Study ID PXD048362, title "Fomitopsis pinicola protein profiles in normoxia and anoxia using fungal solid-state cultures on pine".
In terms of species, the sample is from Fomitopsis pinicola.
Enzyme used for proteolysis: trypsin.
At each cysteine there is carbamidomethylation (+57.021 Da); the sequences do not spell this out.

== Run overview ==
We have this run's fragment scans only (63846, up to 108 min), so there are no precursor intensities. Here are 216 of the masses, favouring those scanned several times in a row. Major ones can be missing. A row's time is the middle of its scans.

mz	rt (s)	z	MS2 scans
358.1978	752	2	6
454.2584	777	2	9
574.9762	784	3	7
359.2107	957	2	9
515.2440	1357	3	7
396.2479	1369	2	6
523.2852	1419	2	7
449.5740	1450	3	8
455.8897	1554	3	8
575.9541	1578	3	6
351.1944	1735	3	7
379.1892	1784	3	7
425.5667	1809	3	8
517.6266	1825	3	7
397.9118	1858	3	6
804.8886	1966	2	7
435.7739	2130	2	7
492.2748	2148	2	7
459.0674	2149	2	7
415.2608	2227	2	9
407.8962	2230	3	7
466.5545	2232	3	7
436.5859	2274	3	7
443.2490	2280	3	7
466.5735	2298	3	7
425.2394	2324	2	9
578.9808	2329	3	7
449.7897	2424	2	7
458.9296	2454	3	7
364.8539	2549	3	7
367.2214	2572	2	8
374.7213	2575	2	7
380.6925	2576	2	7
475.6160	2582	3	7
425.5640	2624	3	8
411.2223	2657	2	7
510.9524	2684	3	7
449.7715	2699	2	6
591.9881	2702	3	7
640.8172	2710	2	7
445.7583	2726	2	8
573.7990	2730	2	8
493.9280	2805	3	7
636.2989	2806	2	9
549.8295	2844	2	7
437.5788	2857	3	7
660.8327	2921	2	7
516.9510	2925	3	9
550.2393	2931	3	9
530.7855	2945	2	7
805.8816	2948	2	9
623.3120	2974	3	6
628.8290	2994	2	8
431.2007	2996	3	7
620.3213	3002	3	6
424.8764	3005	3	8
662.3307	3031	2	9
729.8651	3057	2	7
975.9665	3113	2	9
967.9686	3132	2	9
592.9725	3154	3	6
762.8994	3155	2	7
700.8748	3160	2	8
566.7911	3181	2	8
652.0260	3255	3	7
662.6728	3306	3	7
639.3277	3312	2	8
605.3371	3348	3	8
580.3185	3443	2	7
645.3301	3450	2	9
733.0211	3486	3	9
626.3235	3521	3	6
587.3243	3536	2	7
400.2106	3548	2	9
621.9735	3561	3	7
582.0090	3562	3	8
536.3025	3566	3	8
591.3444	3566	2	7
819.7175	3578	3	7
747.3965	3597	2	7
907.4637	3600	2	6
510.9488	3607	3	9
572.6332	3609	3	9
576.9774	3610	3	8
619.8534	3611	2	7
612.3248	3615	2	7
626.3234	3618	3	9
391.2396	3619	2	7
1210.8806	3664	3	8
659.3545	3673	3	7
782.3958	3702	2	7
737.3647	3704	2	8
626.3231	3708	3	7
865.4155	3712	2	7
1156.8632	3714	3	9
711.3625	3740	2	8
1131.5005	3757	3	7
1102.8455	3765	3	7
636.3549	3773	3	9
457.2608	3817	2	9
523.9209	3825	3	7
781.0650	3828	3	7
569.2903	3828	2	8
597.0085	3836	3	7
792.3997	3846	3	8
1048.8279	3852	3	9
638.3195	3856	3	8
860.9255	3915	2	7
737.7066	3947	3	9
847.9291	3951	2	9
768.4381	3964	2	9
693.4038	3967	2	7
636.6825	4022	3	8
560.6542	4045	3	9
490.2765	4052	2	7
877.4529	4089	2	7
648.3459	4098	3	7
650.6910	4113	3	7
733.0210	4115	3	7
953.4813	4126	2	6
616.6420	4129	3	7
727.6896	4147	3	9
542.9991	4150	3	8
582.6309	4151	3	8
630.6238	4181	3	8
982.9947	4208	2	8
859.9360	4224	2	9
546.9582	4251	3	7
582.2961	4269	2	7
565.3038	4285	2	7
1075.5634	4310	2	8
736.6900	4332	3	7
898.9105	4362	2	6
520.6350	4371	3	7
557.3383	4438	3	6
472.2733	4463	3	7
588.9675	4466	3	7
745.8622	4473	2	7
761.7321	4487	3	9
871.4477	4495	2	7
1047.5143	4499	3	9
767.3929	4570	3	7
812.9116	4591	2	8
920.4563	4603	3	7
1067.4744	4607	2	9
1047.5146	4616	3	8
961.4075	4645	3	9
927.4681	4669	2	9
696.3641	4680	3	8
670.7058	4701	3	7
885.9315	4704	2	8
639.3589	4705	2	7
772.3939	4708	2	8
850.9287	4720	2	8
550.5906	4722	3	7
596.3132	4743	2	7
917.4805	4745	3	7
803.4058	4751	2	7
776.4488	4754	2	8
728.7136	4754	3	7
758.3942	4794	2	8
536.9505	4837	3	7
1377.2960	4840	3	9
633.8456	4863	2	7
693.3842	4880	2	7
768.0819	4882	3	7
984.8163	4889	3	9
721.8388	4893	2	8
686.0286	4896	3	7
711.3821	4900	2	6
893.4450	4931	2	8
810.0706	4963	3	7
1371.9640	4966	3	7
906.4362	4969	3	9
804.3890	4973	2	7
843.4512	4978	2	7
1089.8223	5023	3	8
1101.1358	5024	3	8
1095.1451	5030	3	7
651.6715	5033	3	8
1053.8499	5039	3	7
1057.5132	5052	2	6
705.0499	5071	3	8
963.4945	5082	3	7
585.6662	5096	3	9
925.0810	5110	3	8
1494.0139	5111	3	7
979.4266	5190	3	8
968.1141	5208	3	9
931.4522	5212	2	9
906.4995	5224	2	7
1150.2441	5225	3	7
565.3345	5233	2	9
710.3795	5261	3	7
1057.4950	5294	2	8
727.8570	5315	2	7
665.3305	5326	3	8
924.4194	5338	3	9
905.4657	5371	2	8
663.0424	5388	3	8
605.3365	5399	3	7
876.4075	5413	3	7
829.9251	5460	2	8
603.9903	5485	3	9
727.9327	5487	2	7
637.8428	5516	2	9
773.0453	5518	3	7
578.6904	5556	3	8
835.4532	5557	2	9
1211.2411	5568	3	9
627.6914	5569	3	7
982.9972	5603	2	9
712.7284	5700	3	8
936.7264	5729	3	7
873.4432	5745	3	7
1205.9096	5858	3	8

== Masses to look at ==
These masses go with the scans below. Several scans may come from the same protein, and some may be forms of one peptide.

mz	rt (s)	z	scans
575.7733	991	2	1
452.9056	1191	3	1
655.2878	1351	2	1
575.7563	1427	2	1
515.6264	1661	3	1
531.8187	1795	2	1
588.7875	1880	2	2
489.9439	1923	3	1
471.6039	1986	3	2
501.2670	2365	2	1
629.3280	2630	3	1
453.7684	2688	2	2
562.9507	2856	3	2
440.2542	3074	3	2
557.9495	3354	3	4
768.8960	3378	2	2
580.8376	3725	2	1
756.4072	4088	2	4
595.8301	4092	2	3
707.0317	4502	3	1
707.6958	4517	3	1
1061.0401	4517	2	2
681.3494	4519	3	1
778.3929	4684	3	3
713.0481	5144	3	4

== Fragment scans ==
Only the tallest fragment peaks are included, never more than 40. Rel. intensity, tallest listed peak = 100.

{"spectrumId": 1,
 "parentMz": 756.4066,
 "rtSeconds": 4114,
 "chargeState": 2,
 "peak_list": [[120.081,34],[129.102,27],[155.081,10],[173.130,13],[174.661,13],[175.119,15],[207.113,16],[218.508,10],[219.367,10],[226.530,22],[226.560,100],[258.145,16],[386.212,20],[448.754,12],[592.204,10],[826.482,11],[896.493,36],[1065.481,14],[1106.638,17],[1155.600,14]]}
Fragment ions: -
Assignment: none found

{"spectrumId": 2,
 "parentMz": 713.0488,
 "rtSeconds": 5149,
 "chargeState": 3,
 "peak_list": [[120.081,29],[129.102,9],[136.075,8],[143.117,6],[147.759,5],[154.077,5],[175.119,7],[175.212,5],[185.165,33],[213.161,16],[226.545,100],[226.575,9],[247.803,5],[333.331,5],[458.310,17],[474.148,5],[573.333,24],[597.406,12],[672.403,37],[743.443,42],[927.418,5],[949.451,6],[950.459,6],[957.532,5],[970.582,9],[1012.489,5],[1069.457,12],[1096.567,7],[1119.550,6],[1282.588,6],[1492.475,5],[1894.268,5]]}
Fragment ions: 175.119: y1+ | 458.310: y4+ | 573.333: y5+ | 672.403: y6+ | 743.443: y7+ | 970.582: y9+ | 213.161: b2+ | 949.451: b8+ | 185.165: a2+ | 120.081: imm. F | 136.075: imm. Y | 950.459: b8+ iso1
Assignment: VLSQDKDYFANLAVDAVLR - 90%
Source protein: CCT-beta (FOMPIDRAFT_1169112, S8EZH2, Fomitopsis schrenkii)

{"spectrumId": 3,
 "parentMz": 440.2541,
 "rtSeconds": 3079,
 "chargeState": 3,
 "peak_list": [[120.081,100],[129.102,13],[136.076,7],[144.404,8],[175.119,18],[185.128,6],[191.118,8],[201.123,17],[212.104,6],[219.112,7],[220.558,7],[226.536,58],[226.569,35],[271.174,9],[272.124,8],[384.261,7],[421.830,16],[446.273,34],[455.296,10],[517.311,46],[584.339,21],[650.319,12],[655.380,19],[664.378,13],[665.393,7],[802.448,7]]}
Fragment ions: 175.119: y1+ | 446.273: y4+ | 517.311: y5+ | 664.378: y6+ | 384.261: b4+ | 455.296: b5+ | 584.339: b6+ | 655.380: b7+ | 802.448: b8+ | 271.174: y2-NH3+ | 185.128: internal AL | 191.118: internal AF-CO | 219.112: internal AF | 272.124: internal AAE | 120.081: imm. F
Assignment: KALAAEAFASALR - 99%
Source protein: CCT-beta (FOMPIDRAFT_1169112, S8EZH2, Fomitopsis schrenkii)

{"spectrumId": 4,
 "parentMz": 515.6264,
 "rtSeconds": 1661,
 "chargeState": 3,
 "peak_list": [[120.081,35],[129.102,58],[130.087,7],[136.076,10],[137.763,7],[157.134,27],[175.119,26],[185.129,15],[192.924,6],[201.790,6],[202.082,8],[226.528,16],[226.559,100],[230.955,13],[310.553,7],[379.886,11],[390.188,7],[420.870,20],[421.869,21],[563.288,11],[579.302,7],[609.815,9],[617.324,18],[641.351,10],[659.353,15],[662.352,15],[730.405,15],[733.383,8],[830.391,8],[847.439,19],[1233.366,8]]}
Fragment ions: 175.119: y1+ | 617.324: y5+ | 730.405: y6+ | 609.815: y11++ | 659.353: y12++
Assignment: VKVDSTGKLAELER - 90%
Source protein: CCT-beta (FOMPIDRAFT_1169112, S8EZH2, Fomitopsis schrenkii)

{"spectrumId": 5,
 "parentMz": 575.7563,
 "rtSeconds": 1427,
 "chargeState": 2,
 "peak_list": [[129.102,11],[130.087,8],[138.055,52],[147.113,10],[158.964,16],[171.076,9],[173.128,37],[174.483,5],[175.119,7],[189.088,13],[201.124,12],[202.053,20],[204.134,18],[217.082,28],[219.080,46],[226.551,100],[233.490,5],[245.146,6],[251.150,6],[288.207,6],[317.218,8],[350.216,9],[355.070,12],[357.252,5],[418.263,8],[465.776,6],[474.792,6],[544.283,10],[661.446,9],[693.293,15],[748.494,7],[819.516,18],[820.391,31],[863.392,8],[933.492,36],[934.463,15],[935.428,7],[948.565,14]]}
Fragment ions: 147.113: y1+ | 204.134: y2+ | 693.293: y6+ | 863.392: y8+ | 217.082: b2+ | 129.102: y1-H2O+ | 130.087: y1-NH3+ | 189.088: a2+
Assignment: TDAGLDMNEGK - 99%
Source protein: CCT-beta (FOMPIDRAFT_1169112, S8EZH2, Fomitopsis schrenkii)

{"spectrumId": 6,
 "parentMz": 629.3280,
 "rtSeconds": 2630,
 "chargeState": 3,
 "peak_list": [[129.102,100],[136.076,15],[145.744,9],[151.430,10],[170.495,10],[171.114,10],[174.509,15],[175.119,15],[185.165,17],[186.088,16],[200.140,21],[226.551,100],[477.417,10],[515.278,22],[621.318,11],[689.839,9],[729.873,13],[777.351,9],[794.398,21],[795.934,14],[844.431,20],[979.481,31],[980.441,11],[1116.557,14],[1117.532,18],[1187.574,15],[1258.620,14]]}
Fragment ions: 175.119: y1+ | 979.481: y8+ | 1116.557: y9+ | 1187.574: y10+ | 1258.620: y11+ | 729.873: y13++ | 794.398: y14++ | 200.140: b2+ | 515.278: b5+
Assignment: AKVESIAAHGINCFVNR - 99%
Source protein: CCT-beta (FOMPIDRAFT_1169112, S8EZH2, Fomitopsis schrenkii)

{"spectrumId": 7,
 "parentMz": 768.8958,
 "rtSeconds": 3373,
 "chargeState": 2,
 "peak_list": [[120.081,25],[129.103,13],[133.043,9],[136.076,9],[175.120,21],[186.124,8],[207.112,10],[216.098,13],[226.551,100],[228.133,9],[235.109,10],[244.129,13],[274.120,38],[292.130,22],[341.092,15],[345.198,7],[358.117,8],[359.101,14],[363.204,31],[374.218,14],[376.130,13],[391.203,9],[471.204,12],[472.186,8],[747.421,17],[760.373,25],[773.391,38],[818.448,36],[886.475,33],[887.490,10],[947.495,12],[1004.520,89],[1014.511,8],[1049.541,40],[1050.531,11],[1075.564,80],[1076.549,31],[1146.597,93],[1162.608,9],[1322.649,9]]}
Fragment ions: 175.120: y1+ | 747.421: y6+ | 818.448: y7+ | 947.495: y8+ | 1004.520: y9+ | 1075.564: y10+ | 1146.597: y11+ | 235.109: b2+ | 292.130: b3+ | 391.203: b4+ | 274.120: b3-H2O+ | 207.112: a2+ | 363.204: a4+ | 760.373: prec-NH3++ | 228.133: internal GVA | 244.129: internal SGV | 120.081: imm. F | 133.043: imm. C(cam)
Assignment: FSGVAAGEACTVVLR - 99%
Source protein: CCT-beta (FOMPIDRAFT_1169112, S8EZH2, Fomitopsis schrenkii)

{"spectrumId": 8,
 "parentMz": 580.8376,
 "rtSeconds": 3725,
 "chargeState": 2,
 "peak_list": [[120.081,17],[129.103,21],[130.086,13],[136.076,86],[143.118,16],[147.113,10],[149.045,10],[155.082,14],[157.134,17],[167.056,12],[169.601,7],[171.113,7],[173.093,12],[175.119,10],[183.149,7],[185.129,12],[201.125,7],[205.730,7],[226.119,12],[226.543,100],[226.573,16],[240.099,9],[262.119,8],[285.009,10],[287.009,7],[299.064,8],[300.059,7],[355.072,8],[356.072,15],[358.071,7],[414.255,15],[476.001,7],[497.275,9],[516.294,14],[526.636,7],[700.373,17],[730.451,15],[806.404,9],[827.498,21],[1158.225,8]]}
Fragment ions: 147.113: y1+ | 730.451: y7+ | 827.498: y8+ | 414.255: y8++ | 171.113: b2+ | 129.103: y1-H2O+ | 130.086: y1-NH3+ | 201.125: y2-NH3+ | 143.118: a2+ | 497.275: internal PTALN | 136.076: imm. Y
Assignment: GLYPTALNLAK - 80%
Source protein: E3 ubiquitin-protein ligase PEP5 (DAEQUDRAFT_765212, A0A165QT92, Daedalea quercina), if the peptide is right

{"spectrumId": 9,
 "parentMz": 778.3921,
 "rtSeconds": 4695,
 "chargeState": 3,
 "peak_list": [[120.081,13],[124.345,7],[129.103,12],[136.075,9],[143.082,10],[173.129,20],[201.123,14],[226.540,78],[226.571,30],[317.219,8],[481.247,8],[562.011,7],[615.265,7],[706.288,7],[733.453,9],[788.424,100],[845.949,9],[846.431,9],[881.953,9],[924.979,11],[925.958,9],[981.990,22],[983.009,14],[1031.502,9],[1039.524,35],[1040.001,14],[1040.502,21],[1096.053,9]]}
Fragment ions: 788.424: y13++ | 845.949: y14++ | 924.979: y16++ | 981.990: y17++ | 1039.524: y18++ | 1096.053: y19++ | 143.082: b2+ | 120.081: imm. F
Assignment: AAIDNSADPAQFRQDLFNIAR - 90%
Source protein: CCT-beta (FOMPIDRAFT_1169112, S8EZH2, Fomitopsis schrenkii)

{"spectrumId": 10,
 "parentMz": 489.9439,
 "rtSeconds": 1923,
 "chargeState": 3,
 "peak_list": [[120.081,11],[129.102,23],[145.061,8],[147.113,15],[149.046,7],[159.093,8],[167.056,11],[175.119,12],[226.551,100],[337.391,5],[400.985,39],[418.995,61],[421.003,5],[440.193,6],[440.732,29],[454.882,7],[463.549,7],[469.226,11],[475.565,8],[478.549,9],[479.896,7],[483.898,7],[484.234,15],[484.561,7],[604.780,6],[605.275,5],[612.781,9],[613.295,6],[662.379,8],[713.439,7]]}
Fragment ions: 147.113: y1+ | 662.379: y11++ | 145.061: b2+ | 484.234: b9++ | 129.102: y1-H2O+
Assignment: GSTDLDHIQIIKK - 65%
Source protein: CCT-beta (FOMPIDRAFT_1169112, S8EZH2, Fomitopsis schrenkii), if the peptide is right

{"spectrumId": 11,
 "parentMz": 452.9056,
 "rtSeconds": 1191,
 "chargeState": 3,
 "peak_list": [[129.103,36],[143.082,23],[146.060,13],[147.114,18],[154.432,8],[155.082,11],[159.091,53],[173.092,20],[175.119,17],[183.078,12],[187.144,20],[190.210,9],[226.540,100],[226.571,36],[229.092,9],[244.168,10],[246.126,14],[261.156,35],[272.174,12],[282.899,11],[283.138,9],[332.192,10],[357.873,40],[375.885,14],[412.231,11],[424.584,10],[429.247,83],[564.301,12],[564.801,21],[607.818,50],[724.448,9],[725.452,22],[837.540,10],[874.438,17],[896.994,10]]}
Fragment ions: 175.119: y1+ | 272.174: y2+ | 874.438: y8+ | 564.301: y10++ | 607.818: y11++ | 143.082: b2+
Assignment: AASPRPGADVYPR - 90%
Source protein: Uncharacterized protein (FOMPIDRAFT_1047580, S8EE71, Fomitopsis schrenkii)

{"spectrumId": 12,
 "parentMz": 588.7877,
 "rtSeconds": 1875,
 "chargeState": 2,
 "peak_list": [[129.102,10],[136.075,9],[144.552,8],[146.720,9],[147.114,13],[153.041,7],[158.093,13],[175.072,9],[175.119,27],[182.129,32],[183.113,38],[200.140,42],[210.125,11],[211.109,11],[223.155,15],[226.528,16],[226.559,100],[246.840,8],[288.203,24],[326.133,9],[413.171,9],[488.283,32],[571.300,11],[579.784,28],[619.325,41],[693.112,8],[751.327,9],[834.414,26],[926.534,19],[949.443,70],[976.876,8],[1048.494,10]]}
Fragment ions: 175.119: y1+ | 288.203: y2+ | 488.283: y4+ | 619.325: y5+ | 834.414: y7+ | 949.443: y8+ | 158.093: y1-NH3+ | 210.125: b2-H2O+ | 211.109: b2-NH3+ | 326.133: b3-NH3+ | 413.171: b4-NH3+ | 200.140: a2+ | 579.784: prec-H2O++
Assignment: QVDSQMAELR - 99%
Source protein: Uncharacterized protein (FOMPIDRAFT_1047580, S8EE71, Fomitopsis schrenkii)

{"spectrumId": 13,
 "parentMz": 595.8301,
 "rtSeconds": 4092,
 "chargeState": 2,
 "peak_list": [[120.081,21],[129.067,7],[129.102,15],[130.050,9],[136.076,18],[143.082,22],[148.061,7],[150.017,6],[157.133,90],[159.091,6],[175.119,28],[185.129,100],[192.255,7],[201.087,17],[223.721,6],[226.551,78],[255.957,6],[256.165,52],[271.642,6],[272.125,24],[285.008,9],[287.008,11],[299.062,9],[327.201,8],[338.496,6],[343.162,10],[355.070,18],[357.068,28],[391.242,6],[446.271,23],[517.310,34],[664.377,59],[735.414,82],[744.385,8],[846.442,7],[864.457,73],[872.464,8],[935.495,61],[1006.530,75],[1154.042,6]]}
Against scan 3, this peptide measures about 128.09 Da lighter. Recurring here: that scan's y1+, y4+, y5+ and y6+. Shifted by that mass: scan 3's b4+ to 256.165 (b3+ here), b5+ to 327.201 (b4+ here).
Fragment ions: 175.119: y1+ | 446.271: y4+ | 517.310: y5+ | 664.377: y6+ | 735.414: y7+ | 864.457: y8+ | 935.495: y9+ | 1006.530: y10+ | 185.129: b2+ | 256.165: b3+ | 327.201: b4+ | 846.442: y8-H2O+ | 157.133: a2+ | 143.082: internal AA | 201.087: internal AE | 272.125: internal AAE | 343.162: internal AAEA | 120.081: imm. F
Assignment: ALAAEAFASALR - 99%
Source protein: CCT-beta (FOMPIDRAFT_1169112, S8EZH2, Fomitopsis schrenkii)

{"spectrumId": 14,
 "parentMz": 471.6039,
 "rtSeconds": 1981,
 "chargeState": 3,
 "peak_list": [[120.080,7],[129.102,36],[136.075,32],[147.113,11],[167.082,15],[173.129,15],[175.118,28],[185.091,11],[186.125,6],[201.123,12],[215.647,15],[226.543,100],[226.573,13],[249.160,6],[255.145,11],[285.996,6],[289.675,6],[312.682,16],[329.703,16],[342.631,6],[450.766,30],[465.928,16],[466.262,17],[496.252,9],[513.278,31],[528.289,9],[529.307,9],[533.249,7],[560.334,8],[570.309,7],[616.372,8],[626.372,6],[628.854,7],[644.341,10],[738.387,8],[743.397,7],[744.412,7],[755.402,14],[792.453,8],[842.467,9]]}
Fragment ions: 175.118: y1+ | 215.647: y3++ | 329.703: y5++ | 450.766: y7++ | 628.854: y10++ | 513.278: b4+ | 626.372: b5+ | 755.402: b6+ | 570.309: b9++ | 528.289: y4-NH3+ | 496.252: b4-NH3+ | 738.387: b6-NH3+ | 465.928: prec-NH3+++ | 466.262: prec-NH3+++ iso1
Assignment: RLQDLELDRVR - 99%
Source protein: Uncharacterized protein (FOMPIDRAFT_1047580, S8EE71, Fomitopsis schrenkii)

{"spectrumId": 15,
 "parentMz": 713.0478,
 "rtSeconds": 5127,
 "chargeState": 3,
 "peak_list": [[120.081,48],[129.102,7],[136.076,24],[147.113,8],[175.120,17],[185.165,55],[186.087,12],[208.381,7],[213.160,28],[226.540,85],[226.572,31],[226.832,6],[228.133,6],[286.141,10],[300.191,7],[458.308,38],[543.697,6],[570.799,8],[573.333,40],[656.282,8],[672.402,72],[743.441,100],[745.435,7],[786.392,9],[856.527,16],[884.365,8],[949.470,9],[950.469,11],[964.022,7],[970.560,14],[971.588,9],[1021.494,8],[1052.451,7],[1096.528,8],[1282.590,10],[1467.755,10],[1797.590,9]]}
The same precursor as scan 2 and at about the same time. The peaks in common include that scan's b2+, b8+, y1+, y4+, y5+, y6+, y7+ and y9+.
Fragment ions: 175.120: y1+ | 458.308: y4+ | 573.333: y5+ | 672.402: y6+ | 743.441: y7+ | 856.527: y8+ | 970.560: y9+ | 213.160: b2+ | 300.191: b3+ | 786.392: b7+ | 949.470: b8+ | 1096.528: b9+ | 185.165: a2+ | 186.087: internal AN | 228.133: internal NL | 286.141: internal AVD | 120.081: imm. F | 136.076: imm. Y | 950.469: b8+ iso1
Assignment: VLSQDKDYFANLAVDAVLR - 99%
Source protein: CCT-beta (FOMPIDRAFT_1169112, S8EZH2, Fomitopsis schrenkii)

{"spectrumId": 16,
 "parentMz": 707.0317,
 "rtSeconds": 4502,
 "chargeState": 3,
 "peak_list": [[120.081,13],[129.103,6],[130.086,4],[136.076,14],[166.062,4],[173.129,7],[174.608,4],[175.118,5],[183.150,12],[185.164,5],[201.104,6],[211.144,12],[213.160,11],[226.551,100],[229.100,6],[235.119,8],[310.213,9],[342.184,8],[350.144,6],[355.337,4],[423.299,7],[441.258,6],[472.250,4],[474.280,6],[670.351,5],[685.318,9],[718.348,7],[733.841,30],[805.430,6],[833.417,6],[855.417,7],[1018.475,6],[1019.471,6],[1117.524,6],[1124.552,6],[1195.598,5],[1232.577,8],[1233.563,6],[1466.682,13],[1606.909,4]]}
Fragment ions: 175.118: y1+ | 474.280: y3+ | 718.348: y5+ | 855.417: y6+ | 1018.475: y7+ | 1117.524: y8+ | 1232.577: y9+ | 685.318: y10++ | 1466.682: y11+ | 733.841: y11++ | 229.100: b2+ | 342.184: b3+ | 441.258: b4+ | 201.104: a2+ | 310.213: internal PLV | 350.144: internal PHD | 423.299: internal PLVL | 136.076: imm. Y | 1019.471: y7+ iso1
Assignment: MPLVLVPHDVYHEDWIR - 99%
Source protein: Uncharacterized protein (FOMPIDRAFT_1047580, S8EE71, Fomitopsis schrenkii)

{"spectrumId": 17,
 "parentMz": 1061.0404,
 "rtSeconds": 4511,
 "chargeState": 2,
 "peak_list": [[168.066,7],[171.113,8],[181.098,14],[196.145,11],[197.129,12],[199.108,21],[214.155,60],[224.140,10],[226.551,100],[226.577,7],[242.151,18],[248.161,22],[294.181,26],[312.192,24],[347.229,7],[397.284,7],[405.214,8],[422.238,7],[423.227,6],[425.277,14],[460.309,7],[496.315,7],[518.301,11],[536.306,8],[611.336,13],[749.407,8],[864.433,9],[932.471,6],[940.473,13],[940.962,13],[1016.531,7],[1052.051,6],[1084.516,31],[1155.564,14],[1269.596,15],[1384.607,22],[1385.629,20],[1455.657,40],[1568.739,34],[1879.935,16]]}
Fragment ions: 248.161: y2+ | 347.229: y3+ | 460.309: y4+ | 749.407: y7+ | 864.433: y8+ | 1084.516: y10+ | 1155.564: y11+ | 1269.596: y12+ | 1384.607: y13+ | 1455.657: y14+ | 1568.739: y15+ | 1879.935: y18+ | 940.473: y18++ | 242.151: b2+ | 224.140: b2-H2O+ | 422.238: b4-H2O+ | 423.227: b4-NH3+ | 536.306: b5-NH3+ | 214.155: a2+ | 1052.051: prec-H2O++ | 171.113: internal PT-CO | 181.098: internal PT-H2O | 199.108: internal PT | 294.181: internal IPT-H2O | 312.192: internal IPT | 425.277: internal IPTI | 496.315: internal PTILA
Assignment: QIPTILADNAGYDSSDLVTK - 99%
Source protein: CCT-beta (FOMPIDRAFT_1169112, S8EZH2, Fomitopsis schrenkii)

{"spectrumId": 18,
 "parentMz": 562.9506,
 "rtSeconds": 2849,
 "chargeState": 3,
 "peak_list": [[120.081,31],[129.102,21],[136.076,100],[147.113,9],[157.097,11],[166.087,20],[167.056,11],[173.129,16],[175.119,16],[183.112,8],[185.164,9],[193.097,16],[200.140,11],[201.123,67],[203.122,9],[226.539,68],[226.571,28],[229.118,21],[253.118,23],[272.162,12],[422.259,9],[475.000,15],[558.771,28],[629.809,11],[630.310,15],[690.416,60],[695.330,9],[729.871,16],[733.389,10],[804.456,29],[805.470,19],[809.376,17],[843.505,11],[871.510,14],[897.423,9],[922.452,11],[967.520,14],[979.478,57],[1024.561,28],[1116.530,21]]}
Against scan 6, this peptide measures about 199.13 Da lighter. Recurring here: that scan's y1+, y8+ and y13++.
Fragment ions: 175.119: y1+ | 695.330: y5+ | 809.376: y6+ | 922.452: y7+ | 979.478: y8+ | 1116.530: y9+ | 558.771: y9++ | 629.809: y11++ | 729.871: y13++ | 229.118: b2+ | 201.123: a2+ | 272.162: internal SIA | 120.081: imm. F | 630.310: y11++ iso1
Assignment: VESIAAHGINCFVNR - 99%
Source protein: CCT-beta (FOMPIDRAFT_1169112, S8EZH2, Fomitopsis schrenkii)

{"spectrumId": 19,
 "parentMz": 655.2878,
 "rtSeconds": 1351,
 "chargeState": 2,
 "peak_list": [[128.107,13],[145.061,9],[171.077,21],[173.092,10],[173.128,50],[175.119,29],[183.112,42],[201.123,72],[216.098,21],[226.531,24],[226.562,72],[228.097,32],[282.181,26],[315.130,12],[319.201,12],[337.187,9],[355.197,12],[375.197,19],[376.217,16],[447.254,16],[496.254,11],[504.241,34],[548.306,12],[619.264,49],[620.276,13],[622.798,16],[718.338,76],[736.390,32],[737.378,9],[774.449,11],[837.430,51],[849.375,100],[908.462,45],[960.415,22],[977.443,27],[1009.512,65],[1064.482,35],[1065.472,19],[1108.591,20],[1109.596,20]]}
Fragment ions: 175.119: y1+ | 375.197: y3+ | 504.241: y4+ | 619.264: y5+ | 718.338: y6+ | 849.375: y7+ | 977.443: y8+ | 1064.482: y9+ | 145.061: b2+ | 960.415: y8-NH3+ | 228.097: b3-H2O+ | 315.130: b4-H2O+
Assignment: GSTSQMVDEAER - 99%
Source protein: CCT-beta (FOMPIDRAFT_1169112, S8EZH2, Fomitopsis schrenkii)

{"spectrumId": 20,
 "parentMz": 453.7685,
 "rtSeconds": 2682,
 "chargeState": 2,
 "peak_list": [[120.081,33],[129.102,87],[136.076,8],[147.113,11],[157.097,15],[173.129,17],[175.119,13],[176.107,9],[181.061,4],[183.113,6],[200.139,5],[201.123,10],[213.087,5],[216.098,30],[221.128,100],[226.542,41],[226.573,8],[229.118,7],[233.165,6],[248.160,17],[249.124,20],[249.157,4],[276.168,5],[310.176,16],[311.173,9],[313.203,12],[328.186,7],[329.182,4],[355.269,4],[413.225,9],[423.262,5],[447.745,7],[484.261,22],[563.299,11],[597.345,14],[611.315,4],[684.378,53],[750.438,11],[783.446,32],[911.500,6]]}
Fragment ions: 147.113: y1+ | 310.176: y2+ | 423.262: y3+ | 750.438: y6+ | 157.097: b2+ | 129.102: a2+ | 328.186: internal VEV | 136.076: imm. Y
Assignment: GVEVVLYK - 95%
Source protein: Uncharacterized protein (FOMPIDRAFT_1047580, S8EE71, Fomitopsis schrenkii)
Likely interfering peptide: TFLSQVSIAHTR (3+), giving 175.119: y1+ | 249.124: b2+ | 276.168: y2+ | 413.225: y3+ | 484.261: y4+ | 597.345: y5+ | 684.378: y6+ | 783.446: y7+ | 911.500: y8+

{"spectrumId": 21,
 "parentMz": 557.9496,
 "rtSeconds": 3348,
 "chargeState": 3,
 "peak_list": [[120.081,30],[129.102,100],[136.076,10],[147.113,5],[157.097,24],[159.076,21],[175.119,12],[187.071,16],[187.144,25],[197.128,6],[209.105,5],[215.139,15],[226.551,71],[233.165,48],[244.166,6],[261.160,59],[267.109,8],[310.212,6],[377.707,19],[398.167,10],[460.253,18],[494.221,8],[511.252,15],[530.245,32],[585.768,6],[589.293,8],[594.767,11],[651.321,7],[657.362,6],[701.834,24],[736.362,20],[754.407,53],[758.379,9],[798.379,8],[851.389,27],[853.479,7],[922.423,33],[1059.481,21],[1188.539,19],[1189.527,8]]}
Fragment ions: 175.119: y1+ | 460.253: y4+ | 589.293: y5+ | 736.362: y6+ | 851.389: y7+ | 922.423: y8+ | 1059.481: y9+ | 530.245: y9++ | 1188.539: y10+ | 594.767: y10++ | 701.834: y12++ | 758.379: y13++ | 157.097: b2+ | 585.768: y10-H2O++ | 129.102: a2+ | 159.076: internal AD-CO | 187.071: internal AD | 187.144: internal LT-CO | 197.128: internal LT-H2O | 209.105: internal HA | 215.139: internal LT | 267.109: internal EH | 120.081: imm. F
Assignment: GVLTIEHADFEGVER - 99%
Source protein: CCT-beta (FOMPIDRAFT_1169112, S8EZH2, Fomitopsis schrenkii)

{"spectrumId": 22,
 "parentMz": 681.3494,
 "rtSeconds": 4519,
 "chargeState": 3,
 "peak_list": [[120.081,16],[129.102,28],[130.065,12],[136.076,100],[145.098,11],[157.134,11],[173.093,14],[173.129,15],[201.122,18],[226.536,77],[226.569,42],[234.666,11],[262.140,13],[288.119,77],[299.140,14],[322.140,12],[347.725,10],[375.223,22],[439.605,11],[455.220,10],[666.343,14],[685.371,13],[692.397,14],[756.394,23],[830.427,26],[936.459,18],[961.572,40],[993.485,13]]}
Fragment ions: 262.140: y2+ | 375.223: y3+ | 692.397: y6+ | 936.459: y8+ | 830.427: b8+ | 993.485: b9+ | 129.102: a2+ | 120.081: imm. F | 136.076: imm. Y
Assignment: VGEKLTDSYLDEGFILDK - 90%
Source protein: CCT-beta (FOMPIDRAFT_1169112, S8EZH2, Fomitopsis schrenkii)

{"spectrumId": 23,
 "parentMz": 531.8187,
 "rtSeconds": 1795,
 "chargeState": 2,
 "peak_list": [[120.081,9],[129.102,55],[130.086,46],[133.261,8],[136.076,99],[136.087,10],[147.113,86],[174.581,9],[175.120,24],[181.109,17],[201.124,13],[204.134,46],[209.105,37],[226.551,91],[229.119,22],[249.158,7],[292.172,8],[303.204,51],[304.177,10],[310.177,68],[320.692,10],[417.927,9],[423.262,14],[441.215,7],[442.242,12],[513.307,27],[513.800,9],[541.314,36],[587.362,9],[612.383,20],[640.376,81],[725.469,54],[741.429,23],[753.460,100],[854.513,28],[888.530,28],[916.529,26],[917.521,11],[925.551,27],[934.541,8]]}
Relative to scan 20, this peptide measures about 156.10 Da heavier. Shared peaks include that scan's y1+, y2+ and y3+.
Fragment ions: 147.113: y1+ | 310.177: y2+ | 423.262: y3+ | 442.242: b4+ | 541.314: b5+ | 640.376: b6+ | 320.692: b6++ | 753.460: b7+ | 916.529: b8+ | 129.102: y1-H2O+ | 130.086: y1-NH3+ | 888.530: y8-H2O+ | 612.383: a6+ | 725.469: a7+ | 201.124: internal VE-CO | 229.119: internal VE | 136.076: imm. Y
Assignment: RGVEVVLYK - 99%
Source protein: Uncharacterized protein (FOMPIDRAFT_1047580, S8EE71, Fomitopsis schrenkii)

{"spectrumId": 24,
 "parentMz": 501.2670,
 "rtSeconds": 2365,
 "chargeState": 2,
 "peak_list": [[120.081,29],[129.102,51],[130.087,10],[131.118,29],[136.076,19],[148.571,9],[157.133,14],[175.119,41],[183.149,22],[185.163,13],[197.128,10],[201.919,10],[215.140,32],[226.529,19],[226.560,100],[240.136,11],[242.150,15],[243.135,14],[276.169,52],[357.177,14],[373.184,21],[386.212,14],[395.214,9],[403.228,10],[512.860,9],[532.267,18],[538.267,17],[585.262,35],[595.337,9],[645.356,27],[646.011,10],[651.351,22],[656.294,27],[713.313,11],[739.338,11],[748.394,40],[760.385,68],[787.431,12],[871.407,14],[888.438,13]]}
Fragment ions: 175.119: y1+ | 403.228: y3+ | 532.267: y4+ | 645.356: y5+ | 760.385: y6+ | 888.438: y7+ | 242.150: b2+ | 357.177: b3+ | 871.407: y7-NH3+
Assignment: LQDLELDR - 99%
Source protein: Uncharacterized protein (FOMPIDRAFT_1047580, S8EE71, Fomitopsis schrenkii)

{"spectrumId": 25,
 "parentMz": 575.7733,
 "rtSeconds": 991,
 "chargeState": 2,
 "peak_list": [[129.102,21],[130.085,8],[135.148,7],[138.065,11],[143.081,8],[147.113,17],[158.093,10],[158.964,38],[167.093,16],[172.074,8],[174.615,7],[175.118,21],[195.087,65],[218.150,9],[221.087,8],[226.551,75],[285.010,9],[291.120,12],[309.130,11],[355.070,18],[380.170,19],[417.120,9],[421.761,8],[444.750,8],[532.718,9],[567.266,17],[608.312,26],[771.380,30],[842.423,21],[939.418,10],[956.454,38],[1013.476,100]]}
Fragment ions: 175.118: y1+ | 608.312: y6+ | 771.380: y7+ | 956.454: y9+ | 1013.476: y10+ | 195.087: b2+ | 309.130: b3+ | 380.170: b4+ | 158.093: y1-NH3+ | 291.120: b3-H2O+ | 167.093: a2+
Assignment: HGNAYGGVYGR - 99%
Source protein: Uncharacterized protein (FOMPIDRAFT_1047580, S8EE71, Fomitopsis schrenkii)

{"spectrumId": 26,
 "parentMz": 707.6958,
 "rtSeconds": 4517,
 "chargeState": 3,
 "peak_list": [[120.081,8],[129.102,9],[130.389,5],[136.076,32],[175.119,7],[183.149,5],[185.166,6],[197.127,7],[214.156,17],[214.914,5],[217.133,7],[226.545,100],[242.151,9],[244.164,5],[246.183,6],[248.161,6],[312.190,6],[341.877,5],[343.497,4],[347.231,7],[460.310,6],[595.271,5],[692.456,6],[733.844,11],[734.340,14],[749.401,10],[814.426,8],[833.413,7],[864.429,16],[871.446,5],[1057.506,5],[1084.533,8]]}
The same neutral mass as scan 17, in a different charge state and at about the same time. Shared peaks include scan 17's b2+, y2+, y3+, y4+, y7+, y8+ and y10+.
Fragment ions: 248.161: y2+ | 347.231: y3+ | 460.310: y4+ | 749.401: y7+ | 864.429: y8+ | 1084.533: y10+ | 242.151: b2+ | 129.102: y1-H2O+ | 214.156: a2+ | 136.076: imm. Y
Assignment: QIPTILADNAGYDSSDLVTK - 90%
Source protein: CCT-beta (FOMPIDRAFT_1169112, S8EZH2, Fomitopsis schrenkii)

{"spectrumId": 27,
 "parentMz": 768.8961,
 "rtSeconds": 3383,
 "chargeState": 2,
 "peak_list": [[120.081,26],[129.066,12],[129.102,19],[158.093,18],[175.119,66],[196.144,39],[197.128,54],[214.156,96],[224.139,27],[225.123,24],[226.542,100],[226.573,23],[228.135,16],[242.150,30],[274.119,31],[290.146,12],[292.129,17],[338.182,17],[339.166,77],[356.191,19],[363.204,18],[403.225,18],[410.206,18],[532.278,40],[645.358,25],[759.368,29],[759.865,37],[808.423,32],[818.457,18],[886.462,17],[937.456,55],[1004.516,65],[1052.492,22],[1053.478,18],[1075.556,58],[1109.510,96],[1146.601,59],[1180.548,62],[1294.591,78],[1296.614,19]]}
Same precursor as scan 7 and at about the same time. The peaks in common include scan 7's b3+, y1+, y7+, y9+, y10+ and y11+.
Fragment ions: 175.119: y1+ | 818.457: y7+ | 1004.516: y9+ | 1075.556: y10+ | 1146.601: y11+ | 292.129: b3+ | 158.093: y1-NH3+ | 274.119: b3-H2O+ | 228.135: internal GVA | 120.081: imm. F
Assignment: FSGVAAGEACTVVLR - 90%
Source protein: CCT-beta (FOMPIDRAFT_1169112, S8EZH2, Fomitopsis schrenkii)
Likely interfering peptide: QLNAGDEYIELDR (2+), giving 242.150: b2+ | 290.146: y2+ | 356.191: b3+ | 645.358: y5+ | 808.423: y6+ | 937.456: y7+ | 1052.492: y8+ | 1109.510: y9+ | 1180.548: y10+ | 1294.591: y11+

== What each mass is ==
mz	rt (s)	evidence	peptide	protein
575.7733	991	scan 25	HGNAYGGVYGR	Uncharacterized protein (S8EE71)
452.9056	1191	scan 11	AASPRPGADVYPR	Uncharacterized protein (S8EE71)
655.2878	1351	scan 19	GSTSQMVDEAER	CCT-beta (S8EZH2)
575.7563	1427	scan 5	TDAGLDMNEGK	CCT-beta (S8EZH2)
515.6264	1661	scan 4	VKVDSTGKLAELER	CCT-beta (S8EZH2)
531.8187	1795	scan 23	RGVEVVLYK	Uncharacterized protein (S8EE71)
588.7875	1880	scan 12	QVDSQMAELR	Uncharacterized protein (S8EE71)
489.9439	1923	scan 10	GSTDLDHIQIIKK (uncertain)	CCT-beta (S8EZH2), if the peptide is right
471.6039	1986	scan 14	RLQDLELDRVR	Uncharacterized protein (S8EE71)
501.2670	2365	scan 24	LQDLELDR	Uncharacterized protein (S8EE71)
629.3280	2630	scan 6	AKVESIAAHGINCFVNR	CCT-beta (S8EZH2)
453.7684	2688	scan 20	GVEVVLYK	Uncharacterized protein (S8EE71)
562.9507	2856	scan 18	VESIAAHGINCFVNR	CCT-beta (S8EZH2)
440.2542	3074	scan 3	KALAAEAFASALR	CCT-beta (S8EZH2)
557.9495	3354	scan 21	GVLTIEHADFEGVER	CCT-beta (S8EZH2)
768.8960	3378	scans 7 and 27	FSGVAAGEACTVVLR	CCT-beta (S8EZH2)
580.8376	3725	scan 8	GLYPTALNLAK (uncertain)	E3 ubiquitin-protein ligase PEP5 (A0A165QT92), if the peptide is right
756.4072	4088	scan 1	no label	-
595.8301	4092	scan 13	ALAAEAFASALR	CCT-beta (S8EZH2)
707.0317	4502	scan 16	MPLVLVPHDVYHEDWIR	Uncharacterized protein (S8EE71)
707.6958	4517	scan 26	QIPTILADNAGYDSSDLVTK	CCT-beta (S8EZH2)
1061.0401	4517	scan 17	QIPTILADNAGYDSSDLVTK	CCT-beta (S8EZH2)
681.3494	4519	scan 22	VGEKLTDSYLDEGFILDK	CCT-beta (S8EZH2)
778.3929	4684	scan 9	AAIDNSADPAQFRQDLFNIAR	CCT-beta (S8EZH2)
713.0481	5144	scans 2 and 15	VLSQDKDYFANLAVDAVLR	CCT-beta (S8EZH2)

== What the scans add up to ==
- Scans 2, 3, 4, 5, 6, 7, 9, 13, 15, 17, 18, 19, 21, 22, 26 and 27: 13 peptides of CCT-beta (FOMPIDRAFT_1169112, S8EZH2, Fomitopsis schrenkii). These scans cover residues 137-157, 164-182, 198-215, 249-262, 270-286, 301-315, 355-381, 425-457 and 467-477 of its 524 residues. Scan 10 may belong here too.
- Scans 11, 12, 14, 16, 20, 23, 24 and 25: 8 peptides of Uncharacterized protein (FOMPIDRAFT_1047580, S8EE71, Fomitopsis schrenkii). These scans cover residues 178-188, 326-338, 485-501, 547-555 and 605-625 of its 676 residues.